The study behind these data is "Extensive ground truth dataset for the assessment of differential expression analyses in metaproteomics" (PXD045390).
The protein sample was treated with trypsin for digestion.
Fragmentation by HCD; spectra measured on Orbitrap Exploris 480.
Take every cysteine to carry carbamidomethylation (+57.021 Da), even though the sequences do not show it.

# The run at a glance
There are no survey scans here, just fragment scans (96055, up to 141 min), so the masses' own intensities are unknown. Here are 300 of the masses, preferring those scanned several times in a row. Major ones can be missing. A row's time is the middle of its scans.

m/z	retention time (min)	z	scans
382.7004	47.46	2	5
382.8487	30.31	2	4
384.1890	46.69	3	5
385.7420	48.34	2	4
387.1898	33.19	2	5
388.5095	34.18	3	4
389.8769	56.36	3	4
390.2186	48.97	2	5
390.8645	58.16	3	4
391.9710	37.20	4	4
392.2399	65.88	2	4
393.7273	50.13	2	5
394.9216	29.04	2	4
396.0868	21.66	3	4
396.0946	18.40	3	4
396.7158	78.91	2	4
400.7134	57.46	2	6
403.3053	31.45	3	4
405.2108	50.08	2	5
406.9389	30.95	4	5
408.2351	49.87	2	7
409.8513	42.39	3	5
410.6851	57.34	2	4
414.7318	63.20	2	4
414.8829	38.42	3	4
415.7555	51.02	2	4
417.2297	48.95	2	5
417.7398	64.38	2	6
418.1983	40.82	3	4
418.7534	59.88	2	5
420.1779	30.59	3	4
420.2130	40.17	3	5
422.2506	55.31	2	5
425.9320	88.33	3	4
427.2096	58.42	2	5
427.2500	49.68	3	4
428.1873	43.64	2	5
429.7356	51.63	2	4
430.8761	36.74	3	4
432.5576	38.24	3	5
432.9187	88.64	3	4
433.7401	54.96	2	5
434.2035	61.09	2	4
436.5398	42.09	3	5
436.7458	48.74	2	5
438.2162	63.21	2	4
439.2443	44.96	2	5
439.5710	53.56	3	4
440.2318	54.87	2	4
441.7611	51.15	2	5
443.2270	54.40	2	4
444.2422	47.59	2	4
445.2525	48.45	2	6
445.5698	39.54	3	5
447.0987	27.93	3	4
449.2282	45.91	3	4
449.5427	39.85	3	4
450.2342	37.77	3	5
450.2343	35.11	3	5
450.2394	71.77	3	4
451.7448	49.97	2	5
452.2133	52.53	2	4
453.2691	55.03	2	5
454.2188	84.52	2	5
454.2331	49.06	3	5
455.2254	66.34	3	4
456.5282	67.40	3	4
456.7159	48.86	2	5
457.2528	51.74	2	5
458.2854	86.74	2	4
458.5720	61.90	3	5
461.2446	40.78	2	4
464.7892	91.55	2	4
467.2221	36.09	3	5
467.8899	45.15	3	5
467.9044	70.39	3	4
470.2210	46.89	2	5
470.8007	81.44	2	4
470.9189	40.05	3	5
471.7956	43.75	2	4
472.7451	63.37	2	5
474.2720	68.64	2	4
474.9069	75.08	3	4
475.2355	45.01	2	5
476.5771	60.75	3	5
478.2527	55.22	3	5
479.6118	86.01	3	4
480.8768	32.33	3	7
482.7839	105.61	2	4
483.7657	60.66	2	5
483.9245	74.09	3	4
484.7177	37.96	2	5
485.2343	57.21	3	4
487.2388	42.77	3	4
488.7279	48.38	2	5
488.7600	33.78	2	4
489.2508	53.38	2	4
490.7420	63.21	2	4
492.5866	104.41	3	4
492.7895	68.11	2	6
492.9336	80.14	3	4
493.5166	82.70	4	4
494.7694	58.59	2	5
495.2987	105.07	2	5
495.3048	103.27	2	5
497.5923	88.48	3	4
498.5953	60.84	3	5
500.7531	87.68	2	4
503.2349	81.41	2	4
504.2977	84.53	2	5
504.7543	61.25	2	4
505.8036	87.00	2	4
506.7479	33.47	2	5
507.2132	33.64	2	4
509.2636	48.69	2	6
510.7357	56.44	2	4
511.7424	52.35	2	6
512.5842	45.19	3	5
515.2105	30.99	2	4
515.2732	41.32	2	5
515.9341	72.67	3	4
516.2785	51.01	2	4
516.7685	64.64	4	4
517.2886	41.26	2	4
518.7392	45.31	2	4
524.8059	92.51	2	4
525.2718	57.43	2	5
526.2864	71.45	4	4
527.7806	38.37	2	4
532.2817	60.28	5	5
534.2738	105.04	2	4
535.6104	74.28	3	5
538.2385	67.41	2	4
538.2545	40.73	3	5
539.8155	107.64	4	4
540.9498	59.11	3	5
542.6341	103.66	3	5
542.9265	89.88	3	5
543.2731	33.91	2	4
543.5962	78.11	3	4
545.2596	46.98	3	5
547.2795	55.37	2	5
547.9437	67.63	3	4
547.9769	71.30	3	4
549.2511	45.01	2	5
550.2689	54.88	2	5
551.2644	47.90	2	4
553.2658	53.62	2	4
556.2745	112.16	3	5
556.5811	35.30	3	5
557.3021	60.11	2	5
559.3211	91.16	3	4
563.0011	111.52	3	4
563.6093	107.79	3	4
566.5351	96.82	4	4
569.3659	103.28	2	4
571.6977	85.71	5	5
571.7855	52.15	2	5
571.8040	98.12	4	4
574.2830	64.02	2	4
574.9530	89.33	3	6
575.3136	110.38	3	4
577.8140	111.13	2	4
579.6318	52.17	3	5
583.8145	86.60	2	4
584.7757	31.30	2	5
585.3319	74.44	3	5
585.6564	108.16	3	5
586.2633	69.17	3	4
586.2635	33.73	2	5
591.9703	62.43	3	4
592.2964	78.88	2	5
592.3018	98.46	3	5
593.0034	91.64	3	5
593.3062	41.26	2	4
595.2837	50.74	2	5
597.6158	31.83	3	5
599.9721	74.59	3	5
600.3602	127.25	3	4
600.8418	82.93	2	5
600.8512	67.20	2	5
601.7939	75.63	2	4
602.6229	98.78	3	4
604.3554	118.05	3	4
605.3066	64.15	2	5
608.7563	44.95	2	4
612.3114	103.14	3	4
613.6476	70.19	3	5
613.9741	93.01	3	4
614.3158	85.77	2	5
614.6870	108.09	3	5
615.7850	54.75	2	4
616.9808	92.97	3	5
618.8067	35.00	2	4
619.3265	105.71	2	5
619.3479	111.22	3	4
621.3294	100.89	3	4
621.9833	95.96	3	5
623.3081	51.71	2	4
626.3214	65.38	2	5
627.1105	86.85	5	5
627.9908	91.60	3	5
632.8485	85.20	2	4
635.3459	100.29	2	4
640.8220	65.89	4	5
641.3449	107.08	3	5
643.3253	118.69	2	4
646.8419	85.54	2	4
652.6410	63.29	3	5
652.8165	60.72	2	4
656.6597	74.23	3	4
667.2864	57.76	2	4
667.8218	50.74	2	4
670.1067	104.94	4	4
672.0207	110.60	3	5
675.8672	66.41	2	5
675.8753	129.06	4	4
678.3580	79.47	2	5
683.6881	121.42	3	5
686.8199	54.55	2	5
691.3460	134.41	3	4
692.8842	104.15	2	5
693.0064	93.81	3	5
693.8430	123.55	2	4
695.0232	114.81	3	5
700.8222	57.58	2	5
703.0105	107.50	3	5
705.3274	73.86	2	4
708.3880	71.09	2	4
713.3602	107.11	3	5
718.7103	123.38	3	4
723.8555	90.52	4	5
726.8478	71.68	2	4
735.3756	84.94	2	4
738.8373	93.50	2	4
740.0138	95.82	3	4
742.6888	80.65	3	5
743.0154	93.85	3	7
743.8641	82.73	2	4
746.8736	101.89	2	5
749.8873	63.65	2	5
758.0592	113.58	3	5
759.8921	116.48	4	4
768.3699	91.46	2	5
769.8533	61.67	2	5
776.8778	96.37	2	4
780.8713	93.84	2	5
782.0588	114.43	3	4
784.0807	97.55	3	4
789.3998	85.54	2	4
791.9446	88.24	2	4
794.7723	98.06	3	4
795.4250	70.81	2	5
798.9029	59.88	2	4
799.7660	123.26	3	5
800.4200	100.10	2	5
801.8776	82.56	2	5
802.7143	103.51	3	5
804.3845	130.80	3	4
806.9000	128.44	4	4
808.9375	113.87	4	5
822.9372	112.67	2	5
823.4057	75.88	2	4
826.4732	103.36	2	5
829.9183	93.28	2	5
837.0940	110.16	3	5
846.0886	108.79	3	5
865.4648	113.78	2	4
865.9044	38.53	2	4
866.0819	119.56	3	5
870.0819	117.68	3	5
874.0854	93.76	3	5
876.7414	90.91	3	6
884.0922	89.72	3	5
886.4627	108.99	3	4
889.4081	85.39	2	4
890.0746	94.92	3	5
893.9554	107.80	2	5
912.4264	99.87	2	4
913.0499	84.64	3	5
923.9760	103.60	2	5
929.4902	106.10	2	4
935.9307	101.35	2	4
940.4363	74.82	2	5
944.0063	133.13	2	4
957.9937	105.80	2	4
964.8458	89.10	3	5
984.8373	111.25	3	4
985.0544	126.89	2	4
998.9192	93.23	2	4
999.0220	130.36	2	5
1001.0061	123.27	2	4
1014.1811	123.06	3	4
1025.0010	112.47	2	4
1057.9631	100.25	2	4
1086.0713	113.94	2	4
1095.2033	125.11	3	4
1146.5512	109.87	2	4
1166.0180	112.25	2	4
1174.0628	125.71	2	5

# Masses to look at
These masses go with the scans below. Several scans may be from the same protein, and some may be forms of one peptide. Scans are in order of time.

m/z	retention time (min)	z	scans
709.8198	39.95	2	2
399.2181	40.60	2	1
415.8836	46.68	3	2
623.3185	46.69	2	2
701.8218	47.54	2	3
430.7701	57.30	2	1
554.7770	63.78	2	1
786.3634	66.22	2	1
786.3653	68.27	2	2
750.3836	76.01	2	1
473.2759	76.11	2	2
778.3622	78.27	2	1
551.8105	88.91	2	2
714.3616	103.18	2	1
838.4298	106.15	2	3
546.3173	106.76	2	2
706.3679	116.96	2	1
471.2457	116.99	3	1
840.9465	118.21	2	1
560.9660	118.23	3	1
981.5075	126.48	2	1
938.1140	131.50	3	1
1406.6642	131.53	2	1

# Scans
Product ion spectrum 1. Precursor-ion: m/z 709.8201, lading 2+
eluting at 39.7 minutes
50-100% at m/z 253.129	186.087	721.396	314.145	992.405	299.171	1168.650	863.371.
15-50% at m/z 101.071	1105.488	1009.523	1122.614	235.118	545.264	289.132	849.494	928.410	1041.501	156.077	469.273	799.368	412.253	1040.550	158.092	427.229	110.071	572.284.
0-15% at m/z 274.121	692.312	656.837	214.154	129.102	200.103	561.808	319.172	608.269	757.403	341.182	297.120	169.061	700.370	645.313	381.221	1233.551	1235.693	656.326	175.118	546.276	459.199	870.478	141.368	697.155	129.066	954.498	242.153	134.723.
Interpretation: NAQIEGNM[+15.9949]PEGSR [firm, 99%]
Peak identities: [(101.071, "imm(Q)"), (158.092, "a2"), (169.061, "b2-NH3"), (175.118, "y1"), (186.087, "b2"), (297.120, "b3-NH3"), (314.145, "b3"), (319.172, "y3"), (427.229, "b4"), (545.264, "y5"), (608.269, "y11-H2O(2+)"), (692.312, "y6"), (799.368, "y8-CH4SO"), (863.371, "y8"), (928.410, "y9-CH4SO"), (992.405, "y9"), (1105.488, "y10"), (1233.551, "y11")]

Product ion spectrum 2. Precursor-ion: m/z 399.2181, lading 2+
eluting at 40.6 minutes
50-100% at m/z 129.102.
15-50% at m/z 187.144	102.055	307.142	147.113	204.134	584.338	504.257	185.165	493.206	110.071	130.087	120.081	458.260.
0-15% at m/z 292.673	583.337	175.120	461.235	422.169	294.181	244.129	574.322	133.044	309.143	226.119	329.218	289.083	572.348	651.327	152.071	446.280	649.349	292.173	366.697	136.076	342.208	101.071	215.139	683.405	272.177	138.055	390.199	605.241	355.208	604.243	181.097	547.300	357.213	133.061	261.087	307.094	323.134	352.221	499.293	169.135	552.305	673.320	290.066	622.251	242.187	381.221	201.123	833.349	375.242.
Interpretation: unidentified

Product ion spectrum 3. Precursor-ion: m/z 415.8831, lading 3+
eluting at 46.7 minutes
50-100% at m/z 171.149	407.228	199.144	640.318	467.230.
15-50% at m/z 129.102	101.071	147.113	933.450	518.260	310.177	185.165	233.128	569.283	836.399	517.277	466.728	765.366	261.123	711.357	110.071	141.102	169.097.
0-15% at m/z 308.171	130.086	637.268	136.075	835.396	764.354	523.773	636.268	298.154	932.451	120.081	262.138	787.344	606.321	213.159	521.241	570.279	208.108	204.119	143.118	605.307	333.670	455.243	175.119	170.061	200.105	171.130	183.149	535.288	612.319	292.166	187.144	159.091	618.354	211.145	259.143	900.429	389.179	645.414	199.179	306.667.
Interpretation: AVHFNAAQPYK [firm, 99%]
Peak identities: [(101.071, "imm(Q)"), (110.071, "imm(H)"), (120.081, "imm(F)"), (129.102, "y1-H2O"), (130.086, "y1-NH3"), (136.075, "imm(Y)"), (143.118, "a2"), (147.113, "y1"), (204.119, "y3(2+)"), (292.166, "y2-H2O"), (308.171, "b3"), (310.177, "y2"), (389.179, "int. QPY"), (407.228, "y3"), (455.243, "b4"), (517.277, "y4-H2O"), (518.260, "y4-NH3"), (535.288, "y4"), (569.283, "b5"), (606.321, "y5"), (640.318, "b6"), (711.357, "b7")]
Probable second peptide in the scan: VVIPAKDMQDK (3+, m/z 415.23): b2 199.144, y2 262.138, y4 521.241, y5 636.268, y7 835.396, y8 932.451

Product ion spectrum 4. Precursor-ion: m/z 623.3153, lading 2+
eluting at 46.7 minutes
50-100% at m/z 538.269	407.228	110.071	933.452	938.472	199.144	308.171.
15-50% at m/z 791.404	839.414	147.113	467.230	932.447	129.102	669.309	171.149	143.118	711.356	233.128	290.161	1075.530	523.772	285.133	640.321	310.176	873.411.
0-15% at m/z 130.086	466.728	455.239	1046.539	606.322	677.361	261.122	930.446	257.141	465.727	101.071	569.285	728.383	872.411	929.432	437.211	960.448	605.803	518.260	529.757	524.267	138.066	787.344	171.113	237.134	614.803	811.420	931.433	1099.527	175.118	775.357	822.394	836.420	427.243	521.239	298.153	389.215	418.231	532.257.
Same neutral mass as scan 3, in a different charge state and at about the same time. Recurring here: scan 3's b4, b5, b6, b7, y1, y2, y3 and y5.
Interpretation: AVHFNAAQPYK [good, 90%]
Peak identities: [(101.071, "imm(Q)"), (110.071, "imm(H)"), (129.102, "y1-H2O"), (130.086, "y1-NH3"), (143.118, "a2"), (147.113, "y1"), (171.113, "b2"), (233.128, "int. PY-CO"), (237.134, "int. VH"), (257.141, "int. HF-CO"), (261.122, "int. PY"), (285.133, "int. HF"), (290.161, "b3-H2O"), (308.171, "b3"), (310.176, "y2"), (389.215, "y3-H2O"), (407.228, "y3"), (427.243, "a4"), (455.239, "b4"), (518.260, "y4-NH3"), (529.757, "y9-NH3(2+)"), (538.269, "y9(2+)"), (569.285, "b5"), (606.322, "y5"), (614.803, "prec-NH3(2+)"), (640.321, "b6"), (677.361, "y6"), (711.356, "b7"), (791.404, "y7"), (811.420, "a8"), (822.394, "b8-NH3"), (839.414, "b8"), (938.472, "y8"), (1075.530, "y9"), (1099.527, "b10")]

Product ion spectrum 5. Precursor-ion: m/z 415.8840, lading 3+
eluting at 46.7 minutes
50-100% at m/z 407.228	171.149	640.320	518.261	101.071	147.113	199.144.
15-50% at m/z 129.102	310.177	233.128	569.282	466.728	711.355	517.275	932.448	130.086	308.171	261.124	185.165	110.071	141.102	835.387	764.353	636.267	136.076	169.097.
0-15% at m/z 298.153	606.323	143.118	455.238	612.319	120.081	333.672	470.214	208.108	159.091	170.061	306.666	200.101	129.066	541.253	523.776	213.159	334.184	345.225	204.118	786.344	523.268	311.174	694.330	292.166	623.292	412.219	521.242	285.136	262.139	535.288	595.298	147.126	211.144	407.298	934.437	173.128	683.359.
The same precursor as scan 3 and at about the same time. Recurring here: that scan's b6, b7, y1, y2, y3, y3(2+), y4 and y5.
Interpretation: AVHFNAAQPYK [firm, 99%]
Peak identities: [(101.071, "imm(Q)"), (110.071, "imm(H)"), (120.081, "imm(F)"), (129.102, "y1-H2O"), (130.086, "y1-NH3"), (136.076, "imm(Y)"), (143.118, "a2"), (147.113, "y1"), (200.101, "int. AQ"), (204.118, "y3(2+)"), (233.128, "int. PY-CO"), (261.124, "int. PY"), (285.136, "int. HF"), (292.166, "y2-H2O"), (308.171, "b3"), (310.177, "y2"), (407.228, "y3"), (455.238, "b4"), (470.214, "int. HFNA"), (517.275, "y4-H2O"), (518.261, "y4-NH3"), (535.288, "y4"), (569.282, "b5"), (606.323, "y5"), (623.292, "b6-NH3"), (640.320, "b6"), (683.359, "a7"), (694.330, "b7-NH3"), (711.355, "b7")]

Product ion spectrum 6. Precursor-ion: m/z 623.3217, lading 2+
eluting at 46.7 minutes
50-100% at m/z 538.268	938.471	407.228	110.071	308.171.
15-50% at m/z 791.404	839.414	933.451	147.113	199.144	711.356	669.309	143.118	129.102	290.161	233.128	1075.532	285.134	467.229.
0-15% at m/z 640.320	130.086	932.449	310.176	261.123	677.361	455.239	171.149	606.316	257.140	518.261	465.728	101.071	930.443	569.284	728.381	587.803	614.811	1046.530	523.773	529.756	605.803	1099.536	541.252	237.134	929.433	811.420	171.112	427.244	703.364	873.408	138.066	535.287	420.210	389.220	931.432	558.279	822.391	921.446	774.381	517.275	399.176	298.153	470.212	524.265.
The same neutral mass as scan 5, in a different charge state and at about the same time. Recurring here: that scan's b4, b5, b6, b7, y1, y2, y3 and y4.
Interpretation: AVHFNAAQPYK [firm, 99%]
Peak identities: [(101.071, "imm(Q)"), (110.071, "imm(H)"), (129.102, "y1-H2O"), (130.086, "y1-NH3"), (143.118, "a2"), (147.113, "y1"), (171.112, "b2"), (233.128, "int. PY-CO"), (237.134, "int. VH"), (257.140, "int. HF-CO"), (261.123, "int. PY"), (285.134, "int. HF"), (290.161, "b3-H2O"), (308.171, "b3"), (310.176, "y2"), (389.220, "y3-H2O"), (399.176, "int. HFN"), (407.228, "y3"), (420.210, "b8(2+)"), (427.244, "a4"), (455.239, "b4"), (470.212, "int. HFNA"), (517.275, "y4-H2O"), (518.261, "y4-NH3"), (529.756, "y9-NH3(2+)"), (535.287, "y4"), (538.268, "y9(2+)"), (569.284, "b5"), (587.803, "y10(2+)"), (614.811, "prec-NH3(2+)"), (640.320, "b6"), (677.361, "y6"), (711.356, "b7"), (774.381, "y7-NH3"), (791.404, "y7"), (811.420, "a8"), (822.391, "b8-NH3"), (839.414, "b8"), (921.446, "y8-NH3"), (938.471, "y8"), (1075.532, "y9"), (1099.536, "b10")]

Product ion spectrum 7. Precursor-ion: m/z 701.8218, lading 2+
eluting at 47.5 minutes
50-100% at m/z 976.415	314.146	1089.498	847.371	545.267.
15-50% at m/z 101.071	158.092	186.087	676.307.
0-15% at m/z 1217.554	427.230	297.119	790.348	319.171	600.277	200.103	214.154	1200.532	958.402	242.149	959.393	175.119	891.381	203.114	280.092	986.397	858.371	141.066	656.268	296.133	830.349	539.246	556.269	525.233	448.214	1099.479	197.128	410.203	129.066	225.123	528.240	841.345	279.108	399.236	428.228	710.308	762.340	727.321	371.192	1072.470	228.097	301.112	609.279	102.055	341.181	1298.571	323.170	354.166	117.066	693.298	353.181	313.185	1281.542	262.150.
Relative to scan 1, this peptide measures about 16.00 Da lighter. Shared peaks include that scan's b2, b3, b4, y1, y3 and y5. Shifted by that mass: that scan's y6 to 676.307, y8 to 847.371, y9 to 976.415, y10 to 1089.498, y11 to 1217.554.
Interpretation: NAQIEGNMPEGSR [firm, 99%]
Peak identities: [(101.071, "imm(Q)"), (102.055, "imm(E)"), (158.092, "a2"), (175.119, "y1"), (186.087, "b2"), (200.103, "int. AQ"), (214.154, "int. QI-CO"), (242.149, "int. QI"), (262.150, "y2"), (296.133, "b3-H2O"), (297.119, "b3-NH3"), (301.112, "int. EGN"), (313.185, "int. AQI"), (314.146, "b3"), (319.171, "y3"), (353.181, "int. QIE-H2O"), (371.192, "int. QIE"), (399.236, "a4"), (410.203, "b4-NH3"), (427.230, "b4"), (448.214, "y4"), (528.240, "y5-NH3"), (539.246, "b5-NH3"), (545.267, "y5"), (556.269, "b5"), (600.277, "y11-H2O(2+)"), (609.279, "y11(2+)"), (676.307, "y6"), (710.308, "b7-NH3"), (790.348, "y7"), (830.349, "y8-NH3"), (841.345, "b8-NH3"), (847.371, "y8"), (858.371, "b8"), (958.402, "y9-H2O"), (959.393, "y9-NH3"), (976.415, "y9"), (1072.470, "y10-NH3"), (1089.498, "y10"), (1200.532, "y11-NH3"), (1217.554, "y11")]

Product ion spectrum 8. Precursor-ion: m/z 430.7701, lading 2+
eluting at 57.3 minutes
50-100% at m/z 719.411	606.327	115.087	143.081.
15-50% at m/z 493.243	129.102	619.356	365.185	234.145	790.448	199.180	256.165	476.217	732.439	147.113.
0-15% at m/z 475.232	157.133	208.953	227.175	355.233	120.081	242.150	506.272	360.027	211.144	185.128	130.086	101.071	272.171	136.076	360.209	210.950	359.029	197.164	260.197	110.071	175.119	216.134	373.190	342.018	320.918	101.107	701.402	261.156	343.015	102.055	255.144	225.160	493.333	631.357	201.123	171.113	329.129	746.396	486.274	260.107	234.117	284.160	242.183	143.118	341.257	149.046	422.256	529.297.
Interpretation: KLLSFPR [good, 85%]
Peak identities: [(101.107, "a1"), (120.081, "imm(F)"), (175.119, "y1"), (225.160, "b2-NH3"), (242.183, "b2"), (255.144, "y2-NH3"), (272.171, "y2"), (422.256, "prec-NH3(2+)"), (506.272, "y4"), (619.356, "y5"), (732.439, "y6")]

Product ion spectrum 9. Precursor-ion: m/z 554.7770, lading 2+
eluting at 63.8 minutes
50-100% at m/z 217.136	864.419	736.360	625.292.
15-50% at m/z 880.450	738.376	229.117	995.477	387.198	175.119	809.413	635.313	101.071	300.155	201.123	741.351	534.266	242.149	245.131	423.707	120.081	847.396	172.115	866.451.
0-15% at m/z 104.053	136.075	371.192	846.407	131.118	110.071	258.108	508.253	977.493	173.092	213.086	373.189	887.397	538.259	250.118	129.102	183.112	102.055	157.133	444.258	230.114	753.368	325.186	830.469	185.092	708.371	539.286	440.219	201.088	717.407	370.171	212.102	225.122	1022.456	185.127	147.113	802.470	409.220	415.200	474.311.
Interpretation: MIQTTFPDR [firm, 99%]
Peak identities: [(101.071, "imm(Q)"), (104.053, "imm(M)"), (120.081, "imm(F)"), (175.119, "y1"), (185.092, "int. PD-CO"), (212.102, "int. QT-H2O"), (213.086, "int. PD"), (217.136, "a2"), (230.114, "int. QT"), (242.149, "int. IQ"), (245.131, "b2"), (370.171, "y3-NH3"), (373.189, "b3"), (387.198, "y3"), (423.707, "y7-H2O(2+)"), (534.266, "y4"), (635.313, "y5"), (736.360, "y6"), (846.407, "y7-H2O"), (847.396, "y7-NH3"), (864.419, "y7"), (977.493, "y8")]
Probable second peptide in the scan: IDAALSEAYR (2+, m/z 554.78): b2 229.117, b3 300.155, b4 371.192, y3 409.220, y4 538.259, y5 625.292, y6 738.376, y7 809.413, y8 880.450, y9 995.477

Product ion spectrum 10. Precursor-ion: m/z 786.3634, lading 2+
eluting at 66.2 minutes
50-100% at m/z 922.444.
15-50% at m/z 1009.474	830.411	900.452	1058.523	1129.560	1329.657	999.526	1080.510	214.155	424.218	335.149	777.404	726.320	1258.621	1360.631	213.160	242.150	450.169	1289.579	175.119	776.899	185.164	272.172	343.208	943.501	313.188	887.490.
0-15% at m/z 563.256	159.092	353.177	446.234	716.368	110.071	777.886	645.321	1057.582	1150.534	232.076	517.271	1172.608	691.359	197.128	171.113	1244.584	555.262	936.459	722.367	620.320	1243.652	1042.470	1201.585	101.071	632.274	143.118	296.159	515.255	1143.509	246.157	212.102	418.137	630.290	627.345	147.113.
Interpretation: LSSGM[+15.9949]ASPVYIDCR [firm, 99%]
Peak identities: [(175.119, "y1"), (335.149, "y2"), (450.169, "y3"), (563.256, "b6"), (632.274, "b7-H2O"), (726.320, "y5"), (922.444, "y7"), (1009.474, "b10"), (1080.510, "y9")]
Probable second peptide in the scan: QLAGAMVNSQEVAPR (2+, m/z 785.90): b2 242.150, y2 272.172, b3 313.188, y3 343.208, y8 900.452, y9 999.526, y12 1258.621, y13 1329.657

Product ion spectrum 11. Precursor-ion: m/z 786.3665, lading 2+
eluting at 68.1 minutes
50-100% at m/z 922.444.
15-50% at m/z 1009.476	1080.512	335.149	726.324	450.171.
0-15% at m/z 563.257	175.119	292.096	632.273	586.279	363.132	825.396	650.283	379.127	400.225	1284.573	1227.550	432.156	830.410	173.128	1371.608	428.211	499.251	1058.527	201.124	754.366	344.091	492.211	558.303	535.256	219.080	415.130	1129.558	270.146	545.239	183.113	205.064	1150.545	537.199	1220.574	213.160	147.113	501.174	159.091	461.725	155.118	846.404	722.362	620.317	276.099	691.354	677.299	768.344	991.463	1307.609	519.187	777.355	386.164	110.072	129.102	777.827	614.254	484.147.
The same precursor as scan 10, but 2 min later. Recurring here: scan 10's b6, b10, y1, y2, y3, y5, y7 and y9.
Interpretation: LSSGM[+15.9949]ASPVYIDCR [firm, 99%]
Peak identities: [(173.128, "a2"), (175.119, "y1"), (183.113, "b2-H2O"), (201.124, "b2"), (205.064, "int. GM[+15.9949]"), (219.080, "int. M[+15.9949]A"), (270.146, "b3-H2O"), (276.099, "int. GM[+15.9949]A"), (292.096, "int. SGM[+15.9949]"), (335.149, "y2"), (363.132, "int. SGM[+15.9949]A"), (379.127, "int. SSGM[+15.9949]"), (428.211, "b5-CH4SO"), (450.171, "y3"), (461.725, "y7(2+)"), (492.211, "b5"), (499.251, "b6-CH4SO"), (535.256, "a6"), (545.239, "b6-H2O"), (563.257, "b6"), (586.279, "b7-CH4SO"), (632.273, "b7-H2O"), (650.283, "b7"), (677.299, "y12-H2O(2+)"), (726.324, "y5"), (754.366, "prec-CH4SO(2+)"), (777.355, "prec-H2O(2+)"), (825.396, "y6"), (846.404, "b9"), (922.444, "y7"), (991.463, "b10-H2O"), (1009.476, "b10"), (1080.512, "y9"), (1220.574, "y11-CH4SO"), (1227.550, "y10"), (1284.573, "y11"), (1307.609, "y12-CH4SO"), (1371.608, "y12")]

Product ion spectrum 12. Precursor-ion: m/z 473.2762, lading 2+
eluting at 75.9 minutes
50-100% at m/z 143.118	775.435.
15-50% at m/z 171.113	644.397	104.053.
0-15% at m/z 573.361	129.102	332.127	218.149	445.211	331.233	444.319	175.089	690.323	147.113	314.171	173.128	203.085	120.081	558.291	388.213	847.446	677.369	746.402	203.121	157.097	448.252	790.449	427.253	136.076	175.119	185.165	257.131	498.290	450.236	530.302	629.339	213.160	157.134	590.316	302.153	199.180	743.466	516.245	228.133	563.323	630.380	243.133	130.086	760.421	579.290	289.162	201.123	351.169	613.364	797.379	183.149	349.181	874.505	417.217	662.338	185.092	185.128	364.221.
Interpretation: AVMAELLAK [firm, 99%]
Peak identities: [(104.053, "imm(M)"), (129.102, "y1-H2O"), (130.086, "y1-NH3"), (143.118, "a2"), (147.113, "y1"), (157.134, "int. LA-CO"), (171.113, "b2"), (175.089, "int. MA-CO"), (185.128, "int. LA"), (201.123, "y2-NH3"), (203.085, "int. MA"), (218.149, "y2"), (243.133, "int. EL"), (302.153, "b3"), (314.171, "int. AEL"), (331.233, "y3"), (332.127, "int. MAE"), (427.253, "int. AELL"), (444.319, "y4"), (445.211, "int. MAEL"), (573.361, "y5"), (644.397, "y6"), (775.435, "y7"), (874.505, "y8")]
Probable second peptide in the scan: GVLNLVM[+15.9949]GK (2+, m/z 473.77): b2 157.097, y3 351.169, y4 450.236, y5 563.323, y7 790.449

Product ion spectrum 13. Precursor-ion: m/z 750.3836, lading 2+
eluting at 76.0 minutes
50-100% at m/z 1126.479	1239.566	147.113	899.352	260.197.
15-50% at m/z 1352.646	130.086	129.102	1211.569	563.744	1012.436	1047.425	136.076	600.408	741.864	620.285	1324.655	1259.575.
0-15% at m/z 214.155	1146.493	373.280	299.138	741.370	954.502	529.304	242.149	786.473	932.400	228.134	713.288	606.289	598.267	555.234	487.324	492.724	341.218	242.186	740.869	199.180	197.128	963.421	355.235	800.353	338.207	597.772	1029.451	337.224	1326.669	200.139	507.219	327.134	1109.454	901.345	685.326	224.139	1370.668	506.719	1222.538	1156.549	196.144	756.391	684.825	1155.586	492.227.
Interpretation: no reliable match
Some peaks fit a peptide that may have been co-isolated: QILVDGGYYTEDK (2+, m/z 750.87): y1 147.113, b2 242.149, b3 355.235, y4 492.227, y8 932.400, y9 1047.425, y10 1146.493, y11 1259.575

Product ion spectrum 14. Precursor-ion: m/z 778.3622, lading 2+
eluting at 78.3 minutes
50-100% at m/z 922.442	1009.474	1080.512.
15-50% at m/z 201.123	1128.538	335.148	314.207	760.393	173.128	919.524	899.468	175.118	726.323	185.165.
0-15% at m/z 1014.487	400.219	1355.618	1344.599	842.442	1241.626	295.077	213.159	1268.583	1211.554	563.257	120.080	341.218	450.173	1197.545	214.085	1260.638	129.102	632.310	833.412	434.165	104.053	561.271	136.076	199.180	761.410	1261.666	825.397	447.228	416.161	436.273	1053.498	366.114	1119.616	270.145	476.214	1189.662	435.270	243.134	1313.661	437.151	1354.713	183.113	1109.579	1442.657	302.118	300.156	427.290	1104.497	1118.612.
Against scan 10, this peptide measures about 16.00 Da lighter. The peaks in common include scan 10's y1, y2, y3, y5, y7 and y9.
Interpretation: LSSGMASPVYIDCR [firm, 99%]
Peak identities: [(104.053, "imm(M)"), (136.076, "imm(Y)"), (173.128, "a2"), (175.118, "y1"), (183.113, "b2-H2O"), (201.123, "b2"), (270.145, "b3-H2O"), (335.148, "y2"), (450.173, "y3"), (476.214, "b5"), (563.257, "y4"), (726.323, "y5"), (825.397, "y6"), (922.442, "y7"), (1009.474, "y8"), (1080.512, "y9"), (1211.554, "y10"), (1268.583, "y11"), (1355.618, "y12"), (1442.657, "y13")]
Probable second peptide in the scan: TVLINDGPLANGASGR (2+, m/z 777.92): b3 314.207, b4 427.290, y5 447.228, y6 561.271, y7 632.310, y9 842.442, y10 899.468, y11 1014.487, y12 1128.538, y13 1241.626

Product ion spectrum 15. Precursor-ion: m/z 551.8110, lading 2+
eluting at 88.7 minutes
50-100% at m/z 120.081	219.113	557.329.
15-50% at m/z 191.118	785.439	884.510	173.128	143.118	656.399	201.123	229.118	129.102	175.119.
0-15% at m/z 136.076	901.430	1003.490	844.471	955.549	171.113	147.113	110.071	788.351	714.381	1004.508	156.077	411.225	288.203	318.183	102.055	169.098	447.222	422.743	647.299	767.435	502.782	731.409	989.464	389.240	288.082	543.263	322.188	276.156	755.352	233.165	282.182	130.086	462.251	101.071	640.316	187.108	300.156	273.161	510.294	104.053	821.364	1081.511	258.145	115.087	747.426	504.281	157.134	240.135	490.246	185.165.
Interpretation: FAVEVPAIEK [firm, 99%]
Peak identities: [(102.055, "imm(E)"), (120.081, "imm(F)"), (129.102, "y1-H2O"), (130.086, "y1-NH3"), (143.118, "int. AV-CO"), (147.113, "y1"), (169.098, "int. PA"), (171.113, "int. AV"), (191.118, "a2"), (201.123, "int. VE-CO"), (219.113, "b2"), (229.118, "int. VE"), (258.145, "y2-H2O"), (276.156, "y2"), (282.182, "int. PAI"), (300.156, "int. AVE"), (318.183, "b3"), (389.240, "y3"), (411.225, "int. PAIE"), (447.222, "b4"), (557.329, "y5"), (656.399, "y6"), (714.381, "b7"), (767.435, "y7-H2O"), (785.439, "y7"), (884.510, "y8"), (955.549, "y9")]

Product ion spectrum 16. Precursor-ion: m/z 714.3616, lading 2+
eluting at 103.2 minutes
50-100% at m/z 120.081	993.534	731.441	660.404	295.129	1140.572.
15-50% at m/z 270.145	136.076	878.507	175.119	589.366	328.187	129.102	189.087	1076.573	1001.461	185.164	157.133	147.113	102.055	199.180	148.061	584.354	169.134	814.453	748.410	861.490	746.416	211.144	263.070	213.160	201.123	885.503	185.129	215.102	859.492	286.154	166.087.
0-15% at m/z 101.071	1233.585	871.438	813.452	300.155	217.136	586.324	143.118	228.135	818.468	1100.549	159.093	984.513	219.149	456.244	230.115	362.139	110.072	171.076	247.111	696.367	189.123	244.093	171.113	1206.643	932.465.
Interpretation: STVM[+15.9949]DFAASTLLR [firm, 99%]
Peak identities: [(120.081, "imm(F)"), (171.076, "b2-H2O"), (175.119, "y1"), (189.087, "b2"), (230.115, "int. AAS"), (270.145, "b3-H2O"), (362.139, "int. VM[+15.9949]D"), (589.366, "y5"), (660.404, "y6"), (731.441, "y7"), (861.490, "y8-NH3"), (878.507, "y8"), (993.534, "y9"), (1076.573, "y10-CH4SO"), (1140.572, "y10")]

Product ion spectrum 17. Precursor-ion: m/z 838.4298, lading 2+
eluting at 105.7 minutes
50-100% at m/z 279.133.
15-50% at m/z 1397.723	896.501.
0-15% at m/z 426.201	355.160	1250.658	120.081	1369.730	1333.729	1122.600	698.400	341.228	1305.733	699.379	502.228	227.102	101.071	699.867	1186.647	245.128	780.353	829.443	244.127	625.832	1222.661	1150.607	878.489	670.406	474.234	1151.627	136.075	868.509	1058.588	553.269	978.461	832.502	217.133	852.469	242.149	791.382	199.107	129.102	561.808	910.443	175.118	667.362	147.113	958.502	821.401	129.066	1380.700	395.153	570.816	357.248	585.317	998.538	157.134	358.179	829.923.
Interpretation: no confident match

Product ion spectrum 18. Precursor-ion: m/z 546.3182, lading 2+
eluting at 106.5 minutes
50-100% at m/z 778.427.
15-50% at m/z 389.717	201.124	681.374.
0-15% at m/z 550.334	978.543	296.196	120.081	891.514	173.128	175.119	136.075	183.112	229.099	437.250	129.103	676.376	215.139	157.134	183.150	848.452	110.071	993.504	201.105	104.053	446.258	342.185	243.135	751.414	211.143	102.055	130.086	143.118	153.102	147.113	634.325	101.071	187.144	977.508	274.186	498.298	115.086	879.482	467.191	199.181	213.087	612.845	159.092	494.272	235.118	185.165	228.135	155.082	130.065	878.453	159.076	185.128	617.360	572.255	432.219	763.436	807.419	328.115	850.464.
Interpretation: LSLPMIYVR [firm, 99%]
Peak identities: [(104.053, "imm(M)"), (136.075, "imm(Y)"), (173.128, "a2"), (175.119, "y1"), (183.112, "b2-H2O"), (183.150, "int. LP-CO"), (201.105, "int. PM-CO"), (201.124, "b2"), (211.143, "int. LP"), (229.099, "int. PM"), (274.186, "y2"), (296.196, "b3-H2O"), (342.185, "int. LPM"), (389.717, "y6(2+)"), (437.250, "y3"), (446.258, "y7(2+)"), (550.334, "y4"), (681.374, "y5"), (778.427, "y6"), (891.514, "y7"), (978.543, "y8")]

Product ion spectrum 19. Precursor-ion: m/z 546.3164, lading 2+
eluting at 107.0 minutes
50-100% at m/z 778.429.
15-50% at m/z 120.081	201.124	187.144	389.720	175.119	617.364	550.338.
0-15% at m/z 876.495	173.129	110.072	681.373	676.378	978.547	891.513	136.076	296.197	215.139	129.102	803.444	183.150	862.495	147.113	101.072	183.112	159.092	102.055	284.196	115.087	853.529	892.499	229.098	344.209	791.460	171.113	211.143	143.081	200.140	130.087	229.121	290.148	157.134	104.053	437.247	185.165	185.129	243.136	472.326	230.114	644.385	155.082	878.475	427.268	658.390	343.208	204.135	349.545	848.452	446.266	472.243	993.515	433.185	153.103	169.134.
The same precursor as scan 18 and at about the same time. Recurring here: scan 18's y3, y4, y5, y6, y6(2+), y7, y7(2+) and y8.
Interpretation: LSLPMIYVR [firm, 99%]
Peak identities: [(104.053, "imm(M)"), (136.076, "imm(Y)"), (173.129, "a2"), (175.119, "y1"), (183.112, "b2-H2O"), (183.150, "int. LP-CO"), (201.124, "b2"), (211.143, "int. LP"), (296.197, "b3-H2O"), (389.720, "y6(2+)"), (437.247, "y3"), (446.266, "y7(2+)"), (550.338, "y4"), (681.373, "y5"), (778.429, "y6"), (891.513, "y7"), (978.547, "y8")]

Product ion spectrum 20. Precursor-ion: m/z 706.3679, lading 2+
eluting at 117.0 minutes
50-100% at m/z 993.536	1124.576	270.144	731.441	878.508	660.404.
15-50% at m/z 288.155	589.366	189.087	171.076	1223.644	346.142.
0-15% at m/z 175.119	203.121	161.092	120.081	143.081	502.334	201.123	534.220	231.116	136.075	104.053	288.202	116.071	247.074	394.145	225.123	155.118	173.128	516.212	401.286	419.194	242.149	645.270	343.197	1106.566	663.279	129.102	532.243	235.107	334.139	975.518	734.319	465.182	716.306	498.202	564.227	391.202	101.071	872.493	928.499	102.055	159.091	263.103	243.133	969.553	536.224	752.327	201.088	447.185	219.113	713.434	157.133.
Relative to scan 16, this peptide measures about 15.99 Da lighter. Shared peaks include scan 16's b2, y1, y5, y6, y7, y8 and y9. Shifted by that mass: that scan's y10 to 1124.576.
Interpretation: STVMDFAASTLLR [firm, 99%]
Peak identities: [(104.053, "imm(M)"), (120.081, "imm(F)"), (143.081, "int. AA"), (161.092, "a2"), (171.076, "b2-H2O"), (173.128, "int. TV-CO"), (175.119, "y1"), (189.087, "b2"), (201.123, "int. TV"), (203.121, "int. VM-CO"), (219.113, "int. FA"), (231.116, "int. VM"), (235.107, "int. DF-CO"), (247.074, "int. MD"), (263.103, "int. DF"), (270.144, "b3-H2O"), (288.155, "b3"), (288.202, "y2"), (334.139, "int. DFA"), (346.142, "int. VMD"), (391.202, "a4"), (394.145, "int. MDF"), (401.286, "y3"), (419.194, "b4"), (465.182, "int. MDFA"), (502.334, "y4"), (516.212, "b5-H2O"), (534.220, "b5"), (589.366, "y5"), (660.404, "y6"), (663.279, "b6-H2O"), (713.434, "y7-H2O"), (731.441, "y7"), (734.319, "b7-H2O"), (752.327, "b7"), (878.508, "y8"), (975.518, "y9-H2O"), (993.536, "y9"), (1106.566, "y10-H2O"), (1124.576, "y10"), (1223.644, "y11")]

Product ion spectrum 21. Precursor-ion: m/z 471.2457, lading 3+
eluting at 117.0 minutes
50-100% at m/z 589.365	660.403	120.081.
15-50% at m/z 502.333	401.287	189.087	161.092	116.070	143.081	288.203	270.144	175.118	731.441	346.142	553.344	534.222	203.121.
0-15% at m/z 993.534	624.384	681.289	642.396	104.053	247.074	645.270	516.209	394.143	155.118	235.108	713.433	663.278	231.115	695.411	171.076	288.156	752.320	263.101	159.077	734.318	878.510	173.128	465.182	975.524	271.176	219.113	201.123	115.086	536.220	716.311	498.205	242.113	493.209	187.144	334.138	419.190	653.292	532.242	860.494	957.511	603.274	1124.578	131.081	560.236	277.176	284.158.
The same neutral mass as scan 20, in a different charge state and at about the same time. The peaks in common include that scan's y3, y4, y5, y6, y7, y8, y9 and y10.
Interpretation: STVMDFAASTLLR [firm, 99%]
Peak identities: [(104.053, "imm(M)"), (115.086, "int. AA-CO"), (120.081, "imm(F)"), (131.081, "int. AS-CO"), (143.081, "int. AA"), (159.077, "int. AS"), (161.092, "a2"), (171.076, "b2-H2O"), (173.128, "int. TV-CO"), (175.118, "y1"), (189.087, "b2"), (201.123, "int. TV"), (203.121, "int. VM-CO"), (219.113, "int. FA"), (231.115, "int. VM"), (235.108, "int. DF-CO"), (247.074, "int. MD"), (263.101, "int. DF"), (270.144, "b3-H2O"), (271.176, "y2-NH3"), (288.156, "b3"), (288.203, "y2"), (334.138, "int. DFA"), (346.142, "int. VMD"), (394.143, "int. MDF"), (401.287, "y3"), (465.182, "int. MDFA"), (493.209, "int. VMDF"), (502.333, "y4"), (516.209, "b5-H2O"), (534.222, "b5"), (589.365, "y5"), (642.396, "y6-H2O"), (653.292, "a6"), (660.403, "y6"), (663.278, "b6-H2O"), (681.289, "b6"), (713.433, "y7-H2O"), (731.441, "y7"), (734.318, "b7-H2O"), (752.320, "b7"), (860.494, "y8-H2O"), (878.510, "y8"), (975.524, "y9-H2O"), (993.534, "y9"), (1124.578, "y10")]

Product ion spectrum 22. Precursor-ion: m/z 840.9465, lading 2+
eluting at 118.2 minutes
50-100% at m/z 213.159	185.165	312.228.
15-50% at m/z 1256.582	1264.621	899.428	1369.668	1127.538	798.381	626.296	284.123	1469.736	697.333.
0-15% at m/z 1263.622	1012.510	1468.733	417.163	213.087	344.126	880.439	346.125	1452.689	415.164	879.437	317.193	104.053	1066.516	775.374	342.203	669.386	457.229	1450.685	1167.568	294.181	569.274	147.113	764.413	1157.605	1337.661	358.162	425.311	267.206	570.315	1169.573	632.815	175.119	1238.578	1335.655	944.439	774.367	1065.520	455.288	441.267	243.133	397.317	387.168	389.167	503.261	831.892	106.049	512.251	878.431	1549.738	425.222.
Interpretation: VLVIEDLTTAGGSMFK [firm, 99%]
Peak identities: [(104.053, "imm(M)"), (147.113, "y1"), (185.165, "a2"), (213.159, "b2"), (243.133, "int. IE"), (294.181, "y2"), (312.228, "b3"), (342.203, "int. VIE"), (358.162, "int. IED"), (397.317, "a4"), (425.222, "y3"), (425.311, "b4"), (455.288, "int. LVIE"), (457.229, "int. VIED"), (512.251, "y4"), (569.274, "y5"), (626.296, "y6"), (669.386, "b6"), (697.333, "y7"), (798.381, "y8"), (899.428, "y9"), (1012.510, "y10"), (1127.538, "y11"), (1238.578, "y12-H2O"), (1256.582, "y12"), (1369.668, "y13"), (1468.733, "y14"), (1469.736, "y14 M+1")]

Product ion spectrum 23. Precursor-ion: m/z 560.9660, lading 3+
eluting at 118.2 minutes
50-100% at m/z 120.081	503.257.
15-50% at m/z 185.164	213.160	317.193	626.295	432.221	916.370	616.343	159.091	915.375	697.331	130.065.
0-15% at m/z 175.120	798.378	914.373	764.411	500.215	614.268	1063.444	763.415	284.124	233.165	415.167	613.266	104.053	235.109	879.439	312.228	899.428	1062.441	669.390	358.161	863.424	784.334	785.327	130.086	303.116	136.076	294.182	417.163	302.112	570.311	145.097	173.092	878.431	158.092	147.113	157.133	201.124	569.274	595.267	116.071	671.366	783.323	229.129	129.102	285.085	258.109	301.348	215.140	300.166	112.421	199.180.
Same neutral mass as scan 22, at another charge and at about the same time. The peaks in common include that scan's b6, y1, y2, y5, y6, y7, y8 and y9.
Interpretation: VLVIEDLTTAGGSMFK [firm, 99%]
Peak identities: [(104.053, "imm(M)"), (120.081, "imm(F)"), (129.102, "y1-H2O"), (130.086, "y1-NH3"), (147.113, "y1"), (185.164, "a2"), (213.160, "b2"), (294.182, "y2"), (312.228, "b3"), (358.161, "int. IED"), (569.274, "y5"), (626.295, "y6"), (669.390, "b6"), (697.331, "y7"), (798.378, "y8"), (899.428, "y9")]
Probable second peptide in the scan: MPDAPTWDFIADAAR (3+, m/z 559.59): y1 175.120, y3 317.193, b4 415.167, y4 432.221, y5 503.257, b6 613.266, y6 616.343, y8 878.431, b8 914.373

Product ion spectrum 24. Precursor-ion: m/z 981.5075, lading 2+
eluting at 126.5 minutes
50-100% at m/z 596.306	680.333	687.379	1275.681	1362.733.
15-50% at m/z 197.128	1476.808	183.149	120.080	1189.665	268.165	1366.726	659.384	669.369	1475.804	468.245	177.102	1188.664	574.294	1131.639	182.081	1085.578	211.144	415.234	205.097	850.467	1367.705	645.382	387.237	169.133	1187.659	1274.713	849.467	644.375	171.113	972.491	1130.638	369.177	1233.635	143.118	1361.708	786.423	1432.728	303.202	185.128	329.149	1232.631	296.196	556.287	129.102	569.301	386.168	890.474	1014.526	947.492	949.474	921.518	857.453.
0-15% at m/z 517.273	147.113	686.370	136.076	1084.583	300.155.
Interpretation: TLSEVEAFLDAPLAWSGR [good, 90%]
Peak identities: [(120.080, "imm(F)"), (197.128, "b2-H2O"), (786.423, "y7"), (857.453, "y8"), (972.491, "y9"), (1085.578, "y10"), (1232.631, "y11"), (1233.635, "y11 M+1"), (1432.728, "y13")]
Probable second peptide in the scan: GIESVLSSGPLAGFPMLGVK (2+, m/z 980.04): y1 147.113, b2 171.113, b3 300.155, y3 303.202, y6 644.375, b7 686.370

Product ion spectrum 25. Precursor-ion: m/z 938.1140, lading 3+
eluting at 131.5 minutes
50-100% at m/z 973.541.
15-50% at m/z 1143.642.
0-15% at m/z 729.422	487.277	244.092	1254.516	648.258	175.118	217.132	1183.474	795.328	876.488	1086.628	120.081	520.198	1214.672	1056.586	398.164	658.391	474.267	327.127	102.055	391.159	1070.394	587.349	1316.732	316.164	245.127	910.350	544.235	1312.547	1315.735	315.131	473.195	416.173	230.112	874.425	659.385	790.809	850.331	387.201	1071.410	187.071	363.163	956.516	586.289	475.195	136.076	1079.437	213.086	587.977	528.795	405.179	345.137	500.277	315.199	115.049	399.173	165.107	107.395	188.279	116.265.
Interpretation: DAGFEQFDCIAGGETAGIPFAALLADR [firm, 99%]
Peak identities: [(102.055, "imm(E)"), (115.049, "int. GG"), (120.081, "imm(F)"), (175.118, "y1"), (187.071, "b2"), (217.132, "int. PF-CO"), (230.112, "int. TAG"), (244.092, "b3"), (245.127, "int. PF"), (315.131, "int. AGGE"), (316.164, "int. PFA"), (345.137, "int. GGET"), (363.163, "a4"), (387.201, "int. PFAA"), (391.159, "b4"), (474.267, "y4"), (487.277, "y9(2+)"), (520.198, "b5"), (587.349, "y5"), (648.258, "b6"), (658.391, "y6"), (729.422, "y7"), (795.328, "b7"), (876.488, "y8"), (910.350, "b8"), (956.516, "y9-NH3"), (973.541, "y9"), (1070.394, "b9"), (1086.628, "y10"), (1143.642, "y11"), (1183.474, "b10"), (1214.672, "y12"), (1254.516, "b11"), (1315.735, "y13"), (1316.732, "y13 M+1")]

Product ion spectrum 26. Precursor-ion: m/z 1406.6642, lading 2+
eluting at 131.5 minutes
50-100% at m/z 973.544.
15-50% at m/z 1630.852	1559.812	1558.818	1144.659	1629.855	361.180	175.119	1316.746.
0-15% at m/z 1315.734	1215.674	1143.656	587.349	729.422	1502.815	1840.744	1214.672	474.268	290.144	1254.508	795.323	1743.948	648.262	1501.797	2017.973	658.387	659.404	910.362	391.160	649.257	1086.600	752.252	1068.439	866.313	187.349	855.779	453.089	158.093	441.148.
Same neutral mass as scan 25, in a different charge state and at about the same time. Recurring here: that scan's y1, y4, y5, y6, y7, y9, y11 and y13.
Interpretation: DAGFEQFDCIAGGETAGIPFAALLADR [firm, 99%]
Peak identities: [(158.093, "y1-NH3"), (175.119, "y1"), (290.144, "y2"), (361.180, "y3"), (391.160, "b4"), (474.268, "y4"), (587.349, "y5"), (648.262, "b6"), (658.387, "y6"), (729.422, "y7"), (795.323, "b7"), (910.362, "b8"), (973.544, "y9"), (1143.656, "y11"), (1254.508, "b11"), (1315.734, "y13"), (1316.746, "y13 M+1"), (1501.797, "y15"), (1558.818, "y16"), (1559.812, "y16 M+1"), (1629.855, "y17"), (1630.852, "y17 M+1")]

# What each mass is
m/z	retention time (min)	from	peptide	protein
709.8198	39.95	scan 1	NAQIEGNM[+15.9949]PEGSR	pyrE
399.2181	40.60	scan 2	no label	-
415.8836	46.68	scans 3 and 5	AVHFNAAQPYK	pyrE
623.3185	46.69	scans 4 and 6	AVHFNAAQPYK	pyrE
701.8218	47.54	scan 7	NAQIEGNMPEGSR	pyrE
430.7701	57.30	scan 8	KLLSFPR	pyrE
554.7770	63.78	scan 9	MIQTTFPDR	pyrE
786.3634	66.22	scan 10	LSSGM[+15.9949]ASPVYIDCR	pyrE
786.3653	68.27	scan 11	LSSGM[+15.9949]ASPVYIDCR	pyrE
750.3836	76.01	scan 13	no label	-
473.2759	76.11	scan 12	AVMAELLAK	pyrE
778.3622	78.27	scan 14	LSSGMASPVYIDCR	pyrE
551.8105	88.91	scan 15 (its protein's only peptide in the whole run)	FAVEVPAIEK	Uncharacterized protein (Q1M7I7) (rests on one peptide)
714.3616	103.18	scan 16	STVM[+15.9949]DFAASTLLR	pyrE
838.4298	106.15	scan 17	no label	-
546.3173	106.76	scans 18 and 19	LSLPMIYVR	pyrE
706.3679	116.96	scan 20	STVMDFAASTLLR	pyrE
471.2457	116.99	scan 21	STVMDFAASTLLR	pyrE
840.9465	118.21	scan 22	VLVIEDLTTAGGSMFK	pyrE
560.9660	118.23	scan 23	VLVIEDLTTAGGSMFK	pyrE
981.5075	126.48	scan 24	TLSEVEAFLDAPLAWSGR	pyrE
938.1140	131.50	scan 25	DAGFEQFDCIAGGETAGIPFAALLADR	pyrE
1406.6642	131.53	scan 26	DAGFEQFDCIAGGETAGIPFAALLADR	pyrE

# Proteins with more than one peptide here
- Scans 1, 3, 4, 5, 6, 7, 8, 9, 10, 11, 12, 14, 16, 18, 19, 20, 21, 22, 23, 24, 25 and 26: 11 peptides of Orotate phosphoribosyltransferase (pyrE, Q1MM09, Rhizobium johnstonii). These scans cover residues 1-18, 25-56, 59-107, 116-144 and 203-220 of its 229 residues.